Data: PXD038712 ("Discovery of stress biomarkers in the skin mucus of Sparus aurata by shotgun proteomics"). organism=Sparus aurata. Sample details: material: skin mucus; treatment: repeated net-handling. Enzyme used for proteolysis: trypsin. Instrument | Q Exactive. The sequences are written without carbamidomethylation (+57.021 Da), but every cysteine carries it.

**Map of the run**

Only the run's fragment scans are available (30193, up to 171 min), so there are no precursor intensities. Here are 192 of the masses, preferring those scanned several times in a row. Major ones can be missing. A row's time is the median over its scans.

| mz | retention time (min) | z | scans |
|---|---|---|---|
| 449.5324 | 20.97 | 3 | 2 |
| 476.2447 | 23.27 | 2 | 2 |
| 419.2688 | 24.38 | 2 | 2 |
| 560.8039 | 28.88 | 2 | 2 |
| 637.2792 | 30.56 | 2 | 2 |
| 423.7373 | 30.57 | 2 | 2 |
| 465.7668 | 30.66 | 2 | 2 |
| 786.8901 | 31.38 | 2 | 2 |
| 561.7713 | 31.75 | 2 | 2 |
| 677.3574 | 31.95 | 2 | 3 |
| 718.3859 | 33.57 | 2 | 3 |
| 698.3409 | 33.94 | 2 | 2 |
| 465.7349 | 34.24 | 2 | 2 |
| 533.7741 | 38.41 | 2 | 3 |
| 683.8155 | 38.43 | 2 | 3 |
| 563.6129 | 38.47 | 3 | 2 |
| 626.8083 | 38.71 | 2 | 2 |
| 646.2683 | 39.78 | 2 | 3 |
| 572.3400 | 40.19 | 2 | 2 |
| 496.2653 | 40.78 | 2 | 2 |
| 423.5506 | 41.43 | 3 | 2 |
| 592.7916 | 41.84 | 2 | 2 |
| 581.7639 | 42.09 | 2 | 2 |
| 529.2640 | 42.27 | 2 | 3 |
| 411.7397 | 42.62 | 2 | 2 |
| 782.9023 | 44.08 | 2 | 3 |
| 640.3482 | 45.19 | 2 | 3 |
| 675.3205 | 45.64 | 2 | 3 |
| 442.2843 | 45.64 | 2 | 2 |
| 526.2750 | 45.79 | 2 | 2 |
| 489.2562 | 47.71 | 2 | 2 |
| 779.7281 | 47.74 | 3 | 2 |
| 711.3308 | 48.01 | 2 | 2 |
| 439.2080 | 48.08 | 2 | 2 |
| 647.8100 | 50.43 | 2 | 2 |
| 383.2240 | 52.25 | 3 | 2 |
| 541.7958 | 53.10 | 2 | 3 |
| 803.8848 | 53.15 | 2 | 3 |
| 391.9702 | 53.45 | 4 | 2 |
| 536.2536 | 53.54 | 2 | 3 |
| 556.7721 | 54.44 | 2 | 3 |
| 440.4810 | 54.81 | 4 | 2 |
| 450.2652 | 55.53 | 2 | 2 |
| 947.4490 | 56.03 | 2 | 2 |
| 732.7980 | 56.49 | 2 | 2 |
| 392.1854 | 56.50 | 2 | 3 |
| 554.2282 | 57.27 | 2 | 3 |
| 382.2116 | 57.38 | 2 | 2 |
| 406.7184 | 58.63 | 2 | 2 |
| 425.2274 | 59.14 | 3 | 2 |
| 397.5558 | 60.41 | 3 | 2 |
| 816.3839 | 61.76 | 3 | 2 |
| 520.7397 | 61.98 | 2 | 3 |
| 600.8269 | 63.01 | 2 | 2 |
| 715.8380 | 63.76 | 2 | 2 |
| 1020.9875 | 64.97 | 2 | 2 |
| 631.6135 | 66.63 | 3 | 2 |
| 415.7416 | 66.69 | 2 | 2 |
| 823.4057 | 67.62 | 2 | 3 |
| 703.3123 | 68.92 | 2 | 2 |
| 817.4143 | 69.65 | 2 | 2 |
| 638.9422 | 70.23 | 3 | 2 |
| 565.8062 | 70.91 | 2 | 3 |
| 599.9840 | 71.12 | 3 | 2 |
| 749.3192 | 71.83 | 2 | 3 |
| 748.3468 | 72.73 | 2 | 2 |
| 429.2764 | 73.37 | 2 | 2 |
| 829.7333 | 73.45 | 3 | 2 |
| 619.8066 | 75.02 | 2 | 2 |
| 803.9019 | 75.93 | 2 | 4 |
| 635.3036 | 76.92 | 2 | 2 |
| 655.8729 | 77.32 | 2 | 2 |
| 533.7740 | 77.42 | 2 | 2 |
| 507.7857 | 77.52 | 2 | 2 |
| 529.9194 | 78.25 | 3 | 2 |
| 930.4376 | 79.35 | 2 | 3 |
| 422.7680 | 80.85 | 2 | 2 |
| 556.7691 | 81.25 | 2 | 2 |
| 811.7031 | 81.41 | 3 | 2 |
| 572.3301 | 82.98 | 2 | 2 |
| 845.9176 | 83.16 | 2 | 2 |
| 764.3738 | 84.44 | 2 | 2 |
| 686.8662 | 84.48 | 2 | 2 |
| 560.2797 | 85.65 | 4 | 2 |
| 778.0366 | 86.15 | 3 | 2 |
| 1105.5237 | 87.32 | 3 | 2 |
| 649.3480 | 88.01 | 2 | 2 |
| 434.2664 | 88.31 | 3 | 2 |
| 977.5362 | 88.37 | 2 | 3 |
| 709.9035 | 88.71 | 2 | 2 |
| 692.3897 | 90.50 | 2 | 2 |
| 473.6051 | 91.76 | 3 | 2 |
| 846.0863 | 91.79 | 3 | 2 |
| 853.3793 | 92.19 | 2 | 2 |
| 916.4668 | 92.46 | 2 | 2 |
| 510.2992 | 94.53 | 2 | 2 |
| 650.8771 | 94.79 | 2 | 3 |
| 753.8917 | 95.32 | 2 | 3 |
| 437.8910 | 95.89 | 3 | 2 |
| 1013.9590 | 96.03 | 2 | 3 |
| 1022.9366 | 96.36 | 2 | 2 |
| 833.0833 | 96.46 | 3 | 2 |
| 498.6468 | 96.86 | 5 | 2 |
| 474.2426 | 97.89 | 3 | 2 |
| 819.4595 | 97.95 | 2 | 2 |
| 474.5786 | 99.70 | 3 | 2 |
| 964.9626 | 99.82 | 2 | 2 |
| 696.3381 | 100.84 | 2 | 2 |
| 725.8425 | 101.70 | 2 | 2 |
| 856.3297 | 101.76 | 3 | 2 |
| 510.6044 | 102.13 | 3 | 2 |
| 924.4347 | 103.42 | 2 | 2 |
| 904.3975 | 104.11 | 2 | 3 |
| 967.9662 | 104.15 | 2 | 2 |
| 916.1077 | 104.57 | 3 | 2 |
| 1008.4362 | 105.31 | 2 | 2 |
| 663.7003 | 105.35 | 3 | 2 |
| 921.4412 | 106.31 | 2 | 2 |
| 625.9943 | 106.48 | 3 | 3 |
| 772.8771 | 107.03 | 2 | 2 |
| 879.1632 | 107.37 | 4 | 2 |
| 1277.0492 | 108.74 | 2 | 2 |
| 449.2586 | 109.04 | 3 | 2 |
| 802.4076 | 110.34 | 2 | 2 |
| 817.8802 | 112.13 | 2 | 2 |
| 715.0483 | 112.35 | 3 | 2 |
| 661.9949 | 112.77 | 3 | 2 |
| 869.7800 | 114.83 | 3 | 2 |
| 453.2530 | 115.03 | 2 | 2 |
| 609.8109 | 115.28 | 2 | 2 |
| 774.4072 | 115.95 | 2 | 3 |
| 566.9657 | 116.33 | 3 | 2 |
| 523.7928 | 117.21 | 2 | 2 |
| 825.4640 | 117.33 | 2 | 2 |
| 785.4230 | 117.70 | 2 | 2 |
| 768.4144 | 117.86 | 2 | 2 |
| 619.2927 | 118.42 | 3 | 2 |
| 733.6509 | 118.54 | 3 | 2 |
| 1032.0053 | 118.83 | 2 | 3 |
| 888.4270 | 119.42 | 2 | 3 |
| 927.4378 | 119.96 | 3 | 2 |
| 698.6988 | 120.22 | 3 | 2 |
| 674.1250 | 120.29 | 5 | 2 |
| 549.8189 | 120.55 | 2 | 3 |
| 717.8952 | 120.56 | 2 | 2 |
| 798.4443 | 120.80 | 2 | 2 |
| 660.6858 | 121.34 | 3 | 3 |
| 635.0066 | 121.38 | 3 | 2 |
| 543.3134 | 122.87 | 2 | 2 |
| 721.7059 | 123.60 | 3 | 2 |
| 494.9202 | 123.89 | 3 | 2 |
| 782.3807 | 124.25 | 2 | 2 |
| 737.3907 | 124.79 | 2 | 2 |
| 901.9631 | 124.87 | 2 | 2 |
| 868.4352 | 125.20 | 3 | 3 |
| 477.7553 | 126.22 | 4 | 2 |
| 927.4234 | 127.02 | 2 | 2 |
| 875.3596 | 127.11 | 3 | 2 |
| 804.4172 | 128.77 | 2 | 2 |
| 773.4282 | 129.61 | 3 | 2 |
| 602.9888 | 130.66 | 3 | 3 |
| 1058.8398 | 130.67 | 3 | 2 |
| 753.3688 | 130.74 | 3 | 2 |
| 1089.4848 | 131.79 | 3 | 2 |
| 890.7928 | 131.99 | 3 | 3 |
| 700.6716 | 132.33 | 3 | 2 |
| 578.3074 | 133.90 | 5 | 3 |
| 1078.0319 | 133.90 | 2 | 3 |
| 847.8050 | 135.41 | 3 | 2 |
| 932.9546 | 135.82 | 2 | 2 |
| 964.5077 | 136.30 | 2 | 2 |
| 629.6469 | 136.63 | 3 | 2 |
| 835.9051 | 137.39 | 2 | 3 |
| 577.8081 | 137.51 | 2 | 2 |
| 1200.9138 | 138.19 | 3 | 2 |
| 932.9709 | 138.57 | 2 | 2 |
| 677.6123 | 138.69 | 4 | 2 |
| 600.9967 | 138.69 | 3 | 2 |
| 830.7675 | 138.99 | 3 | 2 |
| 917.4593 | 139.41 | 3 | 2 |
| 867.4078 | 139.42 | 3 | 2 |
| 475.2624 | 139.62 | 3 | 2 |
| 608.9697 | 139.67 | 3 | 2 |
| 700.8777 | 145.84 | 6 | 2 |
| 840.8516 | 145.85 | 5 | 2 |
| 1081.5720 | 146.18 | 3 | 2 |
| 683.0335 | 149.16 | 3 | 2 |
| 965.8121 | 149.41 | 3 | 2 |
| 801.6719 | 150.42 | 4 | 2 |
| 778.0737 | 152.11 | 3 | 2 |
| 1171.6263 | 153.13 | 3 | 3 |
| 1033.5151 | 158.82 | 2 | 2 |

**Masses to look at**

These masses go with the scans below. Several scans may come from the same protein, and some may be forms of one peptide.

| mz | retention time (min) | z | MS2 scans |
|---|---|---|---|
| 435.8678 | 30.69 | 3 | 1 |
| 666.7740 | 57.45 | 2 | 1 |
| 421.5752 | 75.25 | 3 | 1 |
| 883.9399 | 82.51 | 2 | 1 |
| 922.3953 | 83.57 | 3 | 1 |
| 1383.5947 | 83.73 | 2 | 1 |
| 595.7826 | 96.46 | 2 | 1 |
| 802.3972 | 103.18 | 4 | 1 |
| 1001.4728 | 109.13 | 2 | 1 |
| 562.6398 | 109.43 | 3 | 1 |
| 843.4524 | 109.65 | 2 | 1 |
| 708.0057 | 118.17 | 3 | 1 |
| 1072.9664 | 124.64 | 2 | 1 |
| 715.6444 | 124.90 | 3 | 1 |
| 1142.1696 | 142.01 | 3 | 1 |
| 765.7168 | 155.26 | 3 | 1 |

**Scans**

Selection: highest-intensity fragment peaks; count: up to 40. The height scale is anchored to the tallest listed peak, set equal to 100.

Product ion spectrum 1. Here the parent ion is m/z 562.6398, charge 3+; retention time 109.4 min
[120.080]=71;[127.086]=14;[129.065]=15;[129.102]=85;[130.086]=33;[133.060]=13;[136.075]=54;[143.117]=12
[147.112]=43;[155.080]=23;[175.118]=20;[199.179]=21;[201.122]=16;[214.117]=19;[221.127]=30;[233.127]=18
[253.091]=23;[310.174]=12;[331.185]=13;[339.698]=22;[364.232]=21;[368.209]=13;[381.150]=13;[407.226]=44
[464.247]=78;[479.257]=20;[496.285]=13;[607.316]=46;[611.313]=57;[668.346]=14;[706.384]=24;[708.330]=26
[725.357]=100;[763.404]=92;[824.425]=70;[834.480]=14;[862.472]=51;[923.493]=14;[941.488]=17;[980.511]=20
First choice: LLHDQVGVVNFGPYK [99%]
Peak identities:
mz,ion
120.080,F immonium
127.086,int GP-CO
129.102,y1-H2O
130.086,y1-NH3
136.075,Y immonium
147.112,y1
155.080,int GP
199.179,a2
214.117,int VN
253.091,int HD
310.174,y2
364.232,b3
381.150,int HDQ
407.226,y3
464.247,y4
479.257,b4
607.316,b5
611.313,y5
706.384,b6
708.330,y6-NH3
725.357,y6
763.404,b7
824.425,y7
834.480,a8
862.472,b8
923.493,y8
980.511,y9

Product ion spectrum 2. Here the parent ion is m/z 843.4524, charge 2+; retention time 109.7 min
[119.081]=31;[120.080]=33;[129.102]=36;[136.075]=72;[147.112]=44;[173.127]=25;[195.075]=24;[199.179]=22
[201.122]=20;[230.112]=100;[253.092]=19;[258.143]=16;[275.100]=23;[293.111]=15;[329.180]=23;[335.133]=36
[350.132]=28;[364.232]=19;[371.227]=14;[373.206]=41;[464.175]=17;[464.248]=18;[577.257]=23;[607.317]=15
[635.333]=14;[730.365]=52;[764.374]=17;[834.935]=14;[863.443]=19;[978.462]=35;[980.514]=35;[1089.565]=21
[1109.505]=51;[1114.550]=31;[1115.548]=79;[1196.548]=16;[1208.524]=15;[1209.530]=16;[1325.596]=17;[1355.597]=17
Same neutral mass as scan 1, at another charge and at about the same time. The peaks in common include scan 1's b3, b5, y1, y4 and y9.
First choice: LLHDQVGVVNFGPYK [90%]
Peak identities:
mz,ion
120.080,F immonium
129.102,y1-H2O
136.075,Y immonium
147.112,y1
199.179,a2
364.232,b3
464.248,y4
607.317,b5
730.365,y13 2+
834.935,precursor-NH3 2+
980.514,y9

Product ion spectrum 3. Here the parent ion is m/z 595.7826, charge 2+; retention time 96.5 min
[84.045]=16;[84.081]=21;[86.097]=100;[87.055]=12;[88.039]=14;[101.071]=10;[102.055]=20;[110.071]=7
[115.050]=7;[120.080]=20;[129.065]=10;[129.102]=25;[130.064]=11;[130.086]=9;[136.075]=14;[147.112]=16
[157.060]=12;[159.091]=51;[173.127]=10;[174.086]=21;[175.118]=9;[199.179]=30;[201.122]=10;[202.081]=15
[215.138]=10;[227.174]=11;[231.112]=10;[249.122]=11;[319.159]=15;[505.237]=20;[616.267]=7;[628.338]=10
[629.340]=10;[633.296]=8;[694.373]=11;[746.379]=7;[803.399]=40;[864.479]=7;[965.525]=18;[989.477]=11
First choice: NSWGLQWGDK [99%]
Peak identities:
mz,ion
84.045,Q-NH3 immonium
84.081,K-NH3 immonium
86.097,L/I immonium
87.055,a1
88.039,D immonium
101.071,Q immonium
129.102,y1-H2O
130.086,y1-NH3
147.112,y1
159.091,W immonium
174.086,a2
202.081,b2
319.159,y3
505.237,y4
616.267,y5-NH3
633.296,y5
746.379,y6
803.399,y7
989.477,y8

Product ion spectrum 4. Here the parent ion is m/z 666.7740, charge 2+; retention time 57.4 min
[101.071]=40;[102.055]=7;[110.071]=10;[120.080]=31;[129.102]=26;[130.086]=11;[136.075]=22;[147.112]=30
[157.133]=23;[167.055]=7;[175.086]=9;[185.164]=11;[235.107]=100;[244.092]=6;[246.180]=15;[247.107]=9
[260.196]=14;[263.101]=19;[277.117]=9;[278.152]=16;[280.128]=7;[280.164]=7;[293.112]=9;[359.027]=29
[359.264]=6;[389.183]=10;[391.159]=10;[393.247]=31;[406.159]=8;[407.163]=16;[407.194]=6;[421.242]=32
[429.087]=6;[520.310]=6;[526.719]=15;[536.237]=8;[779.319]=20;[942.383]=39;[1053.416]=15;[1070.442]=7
First choice: DFQYNEEEMK [99%]
Peak identities:
mz,ion
101.071,Q immonium
102.055,E immonium
120.080,F immonium
129.102,y1-H2O
130.086,y1-NH3
136.075,Y immonium
147.112,y1
235.107,a2
244.092,int NE
263.101,b2
278.152,y2
389.183,y3-H2O
391.159,b3
407.194,y3
526.719,y8-H2O 2+
536.237,y4
779.319,y6
942.383,y7
1053.416,y8-NH3
1070.442,y8

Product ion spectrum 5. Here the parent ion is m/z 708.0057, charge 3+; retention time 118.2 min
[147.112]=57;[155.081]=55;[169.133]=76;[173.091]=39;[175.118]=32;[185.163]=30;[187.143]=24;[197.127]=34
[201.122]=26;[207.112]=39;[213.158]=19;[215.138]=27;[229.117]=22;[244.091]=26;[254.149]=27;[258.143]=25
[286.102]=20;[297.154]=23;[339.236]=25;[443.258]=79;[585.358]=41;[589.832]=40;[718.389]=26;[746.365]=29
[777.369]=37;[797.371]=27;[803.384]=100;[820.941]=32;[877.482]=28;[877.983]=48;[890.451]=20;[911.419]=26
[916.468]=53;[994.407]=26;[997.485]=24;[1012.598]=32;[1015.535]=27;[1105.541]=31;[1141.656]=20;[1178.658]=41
First choice: ATQDLEEMVNTLTEERDK [90%]
Peak identities:
mz,ion
147.112,y1
155.081,b2-H2O
173.091,b2
777.369,y6
797.371,y13 2+
890.451,y7
911.419,y15 2+
1105.541,y9
Probably co-isolated: SFCSMGGPGLIVIGSSEPAQK [z=3] - y4 443.258, y7 746.365, y8 803.384, y9 916.468, b10 994.407, y10 1015.535

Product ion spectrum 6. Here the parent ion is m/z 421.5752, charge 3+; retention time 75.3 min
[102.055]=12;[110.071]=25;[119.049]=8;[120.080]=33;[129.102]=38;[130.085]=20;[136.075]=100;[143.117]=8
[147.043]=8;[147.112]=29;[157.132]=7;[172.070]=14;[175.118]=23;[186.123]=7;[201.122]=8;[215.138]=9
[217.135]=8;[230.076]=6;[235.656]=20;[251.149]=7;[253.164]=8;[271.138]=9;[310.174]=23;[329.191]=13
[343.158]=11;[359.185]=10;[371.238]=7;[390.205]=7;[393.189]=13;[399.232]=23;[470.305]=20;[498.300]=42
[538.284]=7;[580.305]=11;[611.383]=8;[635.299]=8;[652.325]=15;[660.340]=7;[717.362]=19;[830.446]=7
First choice: LREVLNDLYK [99%]
Peak identities:
mz,ion
102.055,E immonium
129.102,y1-H2O
130.085,y1-NH3
136.075,Y immonium
147.112,y1
230.076,int ND
253.164,b2-NH3
310.174,y2
343.158,int LND
371.238,a3
399.232,b3
470.305,a4
498.300,b4
538.284,y4
611.383,b5
635.299,y5-NH3
652.325,y5

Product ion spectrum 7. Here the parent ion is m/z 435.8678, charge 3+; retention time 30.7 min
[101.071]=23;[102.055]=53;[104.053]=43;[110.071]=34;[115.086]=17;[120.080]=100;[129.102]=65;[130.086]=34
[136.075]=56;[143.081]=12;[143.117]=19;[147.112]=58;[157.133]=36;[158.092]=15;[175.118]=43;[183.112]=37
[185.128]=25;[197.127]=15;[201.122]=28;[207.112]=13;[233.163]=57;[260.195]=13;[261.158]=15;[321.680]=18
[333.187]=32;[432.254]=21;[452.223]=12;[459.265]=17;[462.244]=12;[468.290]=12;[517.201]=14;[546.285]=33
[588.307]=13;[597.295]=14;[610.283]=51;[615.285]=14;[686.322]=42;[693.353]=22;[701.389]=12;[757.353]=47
First choice: YHDTPEMVASR [90%]
Peak identities:
mz,ion
102.055,E immonium
104.053,M immonium
110.071,H immonium
136.075,Y immonium
158.092,y1-NH3
175.118,y1
333.187,y3
432.254,y4
517.201,b4
615.285,int PEMVAS

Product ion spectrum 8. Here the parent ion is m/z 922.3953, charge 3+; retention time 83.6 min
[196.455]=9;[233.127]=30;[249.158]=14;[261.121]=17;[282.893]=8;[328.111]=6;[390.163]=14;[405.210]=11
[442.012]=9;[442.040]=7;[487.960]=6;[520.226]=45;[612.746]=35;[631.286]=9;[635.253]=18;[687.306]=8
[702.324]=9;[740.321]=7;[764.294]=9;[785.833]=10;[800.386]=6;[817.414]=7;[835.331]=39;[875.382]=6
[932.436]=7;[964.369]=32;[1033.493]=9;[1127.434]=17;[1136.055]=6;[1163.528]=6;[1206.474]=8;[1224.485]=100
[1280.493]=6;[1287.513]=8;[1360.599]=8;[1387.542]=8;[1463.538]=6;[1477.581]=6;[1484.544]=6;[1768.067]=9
First choice: YIQANGGIDTEESYPYEAEDGQCR [99%]
Peak identities:
mz,ion
233.127,int YP-CO
249.158,a2
261.121,int YP
390.163,int PYE
405.210,b3
520.226,y4
612.746,y10 2+
635.253,y5
687.306,b7-NH3
764.294,y6
800.386,b8-NH3
817.414,b8
835.331,y7
932.436,b9
964.369,y8
1033.493,b10
1127.434,y9
1206.474,y10-H2O
1224.485,y10
1360.599,b13-H2O
1387.542,y11

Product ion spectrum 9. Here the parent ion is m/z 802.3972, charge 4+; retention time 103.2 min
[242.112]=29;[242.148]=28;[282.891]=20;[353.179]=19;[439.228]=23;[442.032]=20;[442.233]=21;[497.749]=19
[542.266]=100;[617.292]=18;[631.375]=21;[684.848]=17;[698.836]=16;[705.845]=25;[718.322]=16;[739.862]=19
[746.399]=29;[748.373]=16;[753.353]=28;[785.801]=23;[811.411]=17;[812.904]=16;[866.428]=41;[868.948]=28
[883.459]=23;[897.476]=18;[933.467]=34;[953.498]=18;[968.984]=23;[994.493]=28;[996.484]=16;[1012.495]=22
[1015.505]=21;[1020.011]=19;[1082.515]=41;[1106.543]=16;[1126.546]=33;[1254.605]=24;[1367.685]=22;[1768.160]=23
First choice: LAESHQSLQSSTAELQQLQNEHDTLLER picked at isotope +1 [99%]
Peak identities:
mz,ion
242.148,int LQ
442.233,y7 2+
497.749,b9 2+
631.375,y5
739.862,y12-NH3 2+
746.399,y6
748.373,y12 2+
753.353,b7
866.428,b8
868.948,y14 2+
883.459,y7
933.467,y15 2+
968.984,y16 2+
994.493,b9
1012.495,y8
1106.543,y19 2+
1126.546,y9
1254.605,y10
1367.685,y11

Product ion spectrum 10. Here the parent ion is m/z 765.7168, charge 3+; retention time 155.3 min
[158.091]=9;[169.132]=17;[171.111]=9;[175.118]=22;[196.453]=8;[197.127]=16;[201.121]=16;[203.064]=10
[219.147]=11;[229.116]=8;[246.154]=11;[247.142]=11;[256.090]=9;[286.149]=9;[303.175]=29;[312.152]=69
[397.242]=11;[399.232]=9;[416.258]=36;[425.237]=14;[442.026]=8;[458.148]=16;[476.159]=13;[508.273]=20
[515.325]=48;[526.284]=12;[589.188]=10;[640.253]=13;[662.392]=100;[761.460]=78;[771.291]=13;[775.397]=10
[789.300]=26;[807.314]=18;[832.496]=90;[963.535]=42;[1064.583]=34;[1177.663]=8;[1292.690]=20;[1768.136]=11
First choice: DSDGTMSLPVDITMAVFVIGAR [99%]
Peak identities:
mz,ion
158.091,y1-NH3
169.132,int PV-CO
171.111,int AV
175.118,y1
197.127,int PV
201.121,int SL
203.064,b2
219.147,int VF-CO
229.116,int DI
246.154,y2
247.142,int VF
286.149,y3-NH3
303.175,y3
312.152,int PVD
397.242,int SLPV
399.232,y4-NH3
416.258,y4
425.237,int LPVD
458.148,b5-H2O
476.159,b5
515.325,y5
526.284,int PVDIT
589.188,b6-H2O
662.392,y6
761.460,y7
789.300,b8-H2O
807.314,b8
832.496,y8
963.535,y9
1064.583,y10
1177.663,y11
1292.690,y12

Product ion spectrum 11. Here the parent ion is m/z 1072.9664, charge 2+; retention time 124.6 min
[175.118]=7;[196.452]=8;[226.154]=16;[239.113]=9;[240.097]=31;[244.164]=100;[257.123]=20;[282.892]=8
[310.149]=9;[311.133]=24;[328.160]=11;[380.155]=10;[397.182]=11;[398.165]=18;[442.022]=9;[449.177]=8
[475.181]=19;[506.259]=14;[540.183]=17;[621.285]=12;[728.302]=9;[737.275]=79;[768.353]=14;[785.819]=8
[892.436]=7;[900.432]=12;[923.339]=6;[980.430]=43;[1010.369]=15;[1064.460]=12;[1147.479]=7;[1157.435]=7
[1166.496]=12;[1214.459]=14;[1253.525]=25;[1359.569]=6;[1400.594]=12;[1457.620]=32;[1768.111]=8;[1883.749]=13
First choice: QQASCLGFSGEPDFDFDPK [99%]
Peak identities:
mz,ion
226.154,y2-H2O
239.113,b2-H2O
240.097,b2-NH3
244.164,y2
257.123,b2
310.149,b3-H2O
311.133,b3-NH3
328.160,b3
397.182,b4-H2O
398.165,b4-NH3
475.181,int PDFD
506.259,y4
621.285,y5
728.302,b7-NH3
737.275,int PDFDFD
768.353,y6
980.430,y8
1147.479,b11-H2O
1166.496,y10
1253.525,y11
1359.569,b13-H2O
1400.594,y12
1457.620,y13
1883.749,b17-H2O

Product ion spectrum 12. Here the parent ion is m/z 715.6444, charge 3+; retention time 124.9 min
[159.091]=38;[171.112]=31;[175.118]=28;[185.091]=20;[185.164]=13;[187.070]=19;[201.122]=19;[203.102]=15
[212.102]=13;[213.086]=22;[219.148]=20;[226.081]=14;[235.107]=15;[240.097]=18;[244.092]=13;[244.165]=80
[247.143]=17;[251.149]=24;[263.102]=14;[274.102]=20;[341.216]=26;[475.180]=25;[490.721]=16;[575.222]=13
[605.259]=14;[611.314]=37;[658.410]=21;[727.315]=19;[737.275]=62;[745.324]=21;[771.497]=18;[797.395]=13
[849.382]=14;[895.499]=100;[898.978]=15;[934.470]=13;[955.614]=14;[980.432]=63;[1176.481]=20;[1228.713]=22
First choice: QQASCLGFSGEPDFDFDPK [60%]
Peak identities:
mz,ion
240.097,b2-NH3
244.165,y2
274.102,int SGE
475.180,int PDFD
490.721,y8 2+
575.222,b5
727.315,b7-H2O
737.275,int PDFDFD
745.324,b7
980.432,y8

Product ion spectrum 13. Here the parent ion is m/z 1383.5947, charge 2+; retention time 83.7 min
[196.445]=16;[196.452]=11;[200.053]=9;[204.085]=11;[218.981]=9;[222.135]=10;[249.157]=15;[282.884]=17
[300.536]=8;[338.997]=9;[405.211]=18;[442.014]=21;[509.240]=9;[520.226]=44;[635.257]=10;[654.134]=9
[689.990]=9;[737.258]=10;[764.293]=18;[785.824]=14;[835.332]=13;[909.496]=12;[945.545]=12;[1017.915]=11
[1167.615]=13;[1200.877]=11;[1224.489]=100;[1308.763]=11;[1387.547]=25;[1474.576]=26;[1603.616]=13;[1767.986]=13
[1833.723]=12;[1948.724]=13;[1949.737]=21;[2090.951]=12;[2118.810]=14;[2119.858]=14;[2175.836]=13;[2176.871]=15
First choice: YIQANGGIDTEESYPYEAEDGQCR picked at isotope +1 [85%] / YIQAN(+0.98)GGIDTEESYPYEAEDGQCR [10%]
Either deamidation, or the instrument picked a heavier isotope.
Peak identities for the leading candidate:
mz,ion
249.157,a2
405.211,b3
520.226,y4
635.257,y5
764.293,y6
835.332,y7
1224.489,y10
1387.547,y11
1474.576,y12
1603.616,y13
1833.723,y15
1948.724,y16
1949.737,y16 M+1
2118.810,y18
2175.836,y19

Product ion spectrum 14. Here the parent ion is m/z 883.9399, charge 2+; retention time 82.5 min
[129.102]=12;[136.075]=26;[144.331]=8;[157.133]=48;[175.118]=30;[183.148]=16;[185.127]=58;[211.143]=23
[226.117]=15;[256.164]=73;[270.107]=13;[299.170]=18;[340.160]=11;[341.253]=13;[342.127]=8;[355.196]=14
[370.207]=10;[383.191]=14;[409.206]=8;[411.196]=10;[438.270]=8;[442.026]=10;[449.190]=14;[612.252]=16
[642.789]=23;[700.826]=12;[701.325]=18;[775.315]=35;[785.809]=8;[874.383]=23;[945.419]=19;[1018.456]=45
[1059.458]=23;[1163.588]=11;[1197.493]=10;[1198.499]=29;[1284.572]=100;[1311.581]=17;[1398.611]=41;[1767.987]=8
First choice: AIAINPQNAVYYCNR [99%]
Peak identities:
mz,ion
136.075,Y immonium
157.133,a2
175.118,y1
185.127,b2
226.117,int PQ
256.164,b3
299.170,int AIN
340.160,int NPQ
411.196,int PQNA
449.190,y3
612.252,y4
642.789,y10 2+
775.315,y5
874.383,y6
945.419,y7
1059.458,y8
1284.572,y10
1398.611,y11

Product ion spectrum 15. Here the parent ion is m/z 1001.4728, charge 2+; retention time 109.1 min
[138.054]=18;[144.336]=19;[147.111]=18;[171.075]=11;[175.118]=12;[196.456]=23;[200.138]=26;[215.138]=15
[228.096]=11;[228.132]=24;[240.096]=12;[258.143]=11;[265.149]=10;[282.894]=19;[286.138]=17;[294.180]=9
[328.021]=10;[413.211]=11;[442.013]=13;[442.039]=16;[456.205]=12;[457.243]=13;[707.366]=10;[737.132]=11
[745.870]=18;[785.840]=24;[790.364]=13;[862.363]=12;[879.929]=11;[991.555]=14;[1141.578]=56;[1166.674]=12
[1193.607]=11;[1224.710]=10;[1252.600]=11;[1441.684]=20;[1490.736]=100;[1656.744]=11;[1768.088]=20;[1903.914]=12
First choice: GDLTSSGDQPSTNLATYFK [90%]
Peak identities:
mz,ion
147.111,y1
258.143,a3
286.138,b3
294.180,y2
456.205,b5-H2O
457.243,y3
1141.578,y10
1252.600,y11-NH3
1441.684,y13

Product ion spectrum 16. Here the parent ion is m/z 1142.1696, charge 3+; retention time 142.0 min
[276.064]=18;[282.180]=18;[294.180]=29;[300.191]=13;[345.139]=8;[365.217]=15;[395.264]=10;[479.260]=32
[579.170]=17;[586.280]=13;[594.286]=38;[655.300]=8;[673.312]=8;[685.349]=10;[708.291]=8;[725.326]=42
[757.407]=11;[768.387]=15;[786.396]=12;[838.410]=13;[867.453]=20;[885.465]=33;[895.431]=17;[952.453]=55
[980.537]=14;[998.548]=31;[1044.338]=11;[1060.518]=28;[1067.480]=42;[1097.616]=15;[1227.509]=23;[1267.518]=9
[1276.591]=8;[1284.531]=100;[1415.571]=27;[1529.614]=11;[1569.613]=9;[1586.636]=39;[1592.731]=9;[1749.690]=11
First choice: LVSLSEQQLVDCSTDYGNMGCDGGLMDNAFK [99%]
Peak identities:
mz,ion
276.064,int DC
282.180,b3-H2O
294.180,y2
300.191,b3
345.139,int SEQ
365.217,y3
395.264,b4-H2O
479.260,y4
594.286,y5
708.291,y13 2+
725.326,y6
757.407,b7
838.410,y7
867.453,b8-H2O
885.465,b8
895.431,y8
952.453,y9
980.537,b9-H2O
998.548,b9
1067.480,y10
1097.616,b10
1227.509,y11
1284.531,y12
1415.571,y13
1529.614,y14
1569.613,y15-NH3
1586.636,y15
1749.690,y16

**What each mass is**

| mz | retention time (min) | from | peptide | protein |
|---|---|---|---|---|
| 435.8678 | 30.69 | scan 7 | YHDTPEMVASR | DCTD |
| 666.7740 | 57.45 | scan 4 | DFQYNEEEMK | ATP6V1C1 |
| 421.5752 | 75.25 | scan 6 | LREVLNDLYK | ATP6V1C1 |
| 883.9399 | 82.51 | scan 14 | AIAINPQNAVYYCNR | SGTA |
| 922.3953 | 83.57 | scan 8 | YIQANGGIDTEESYPYEAEDGQCR | ctsl.1 |
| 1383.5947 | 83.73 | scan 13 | YIQANGGIDTEESYPYEAEDGQCR picked at isotope +1 | ctsl.1 |
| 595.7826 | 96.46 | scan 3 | NSWGLQWGDK | ctsl.1 |
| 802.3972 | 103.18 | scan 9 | LAESHQSLQSSTAELQQLQNEHDTLLER picked at isotope +1 | GCC2 |
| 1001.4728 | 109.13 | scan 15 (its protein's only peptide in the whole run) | GDLTSSGDQPSTNLATYFK | rb1 (rests on one peptide) |
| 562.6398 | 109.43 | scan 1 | LLHDQVGVVNFGPYK | COPA |
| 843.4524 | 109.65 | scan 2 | LLHDQVGVVNFGPYK | COPA |
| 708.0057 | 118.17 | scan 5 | ATQDLEEMVNTLTEERDK | GCC2 |
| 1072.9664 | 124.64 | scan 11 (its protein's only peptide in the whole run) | QQASCLGFSGEPDFDFDPK | Uncharacterized LOC115580777 (A0A671W0E8) (rests on one peptide) |
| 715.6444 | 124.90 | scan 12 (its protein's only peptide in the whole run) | QQASCLGFSGEPDFDFDPK (uncertain) | Uncharacterized LOC115580777 (A0A671W0E8), if the peptide is right (rests on one peptide) |
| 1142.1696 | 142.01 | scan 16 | LVSLSEQQLVDCSTDYGNMGCDGGLMDNAFK | ctsl.1 |
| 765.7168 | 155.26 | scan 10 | DSDGTMSLPVDITMAVFVIGAR | ERAP1 |

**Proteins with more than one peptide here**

- Scans 3, 8, 13 and 16: 3 peptides of Cathepsin L.1 (ctsl.1, A0A671V8I1). These scans cover residues 165-219 and 304-313 of its 337 residues.
- Scans 4 and 6: 2 peptides of V-type proton ATPase subunit C (ATP6V1C1, A0A671V992). These scans cover residues 258-267 and 377-386 of its 429 residues.
- Scans 5 and 9: 2 peptides of GRIP and coiled-coil domain containing 2 (GCC2, A0A671X7U7). These scans cover residues 568-585 and 1322-1349 of its 1650 residues.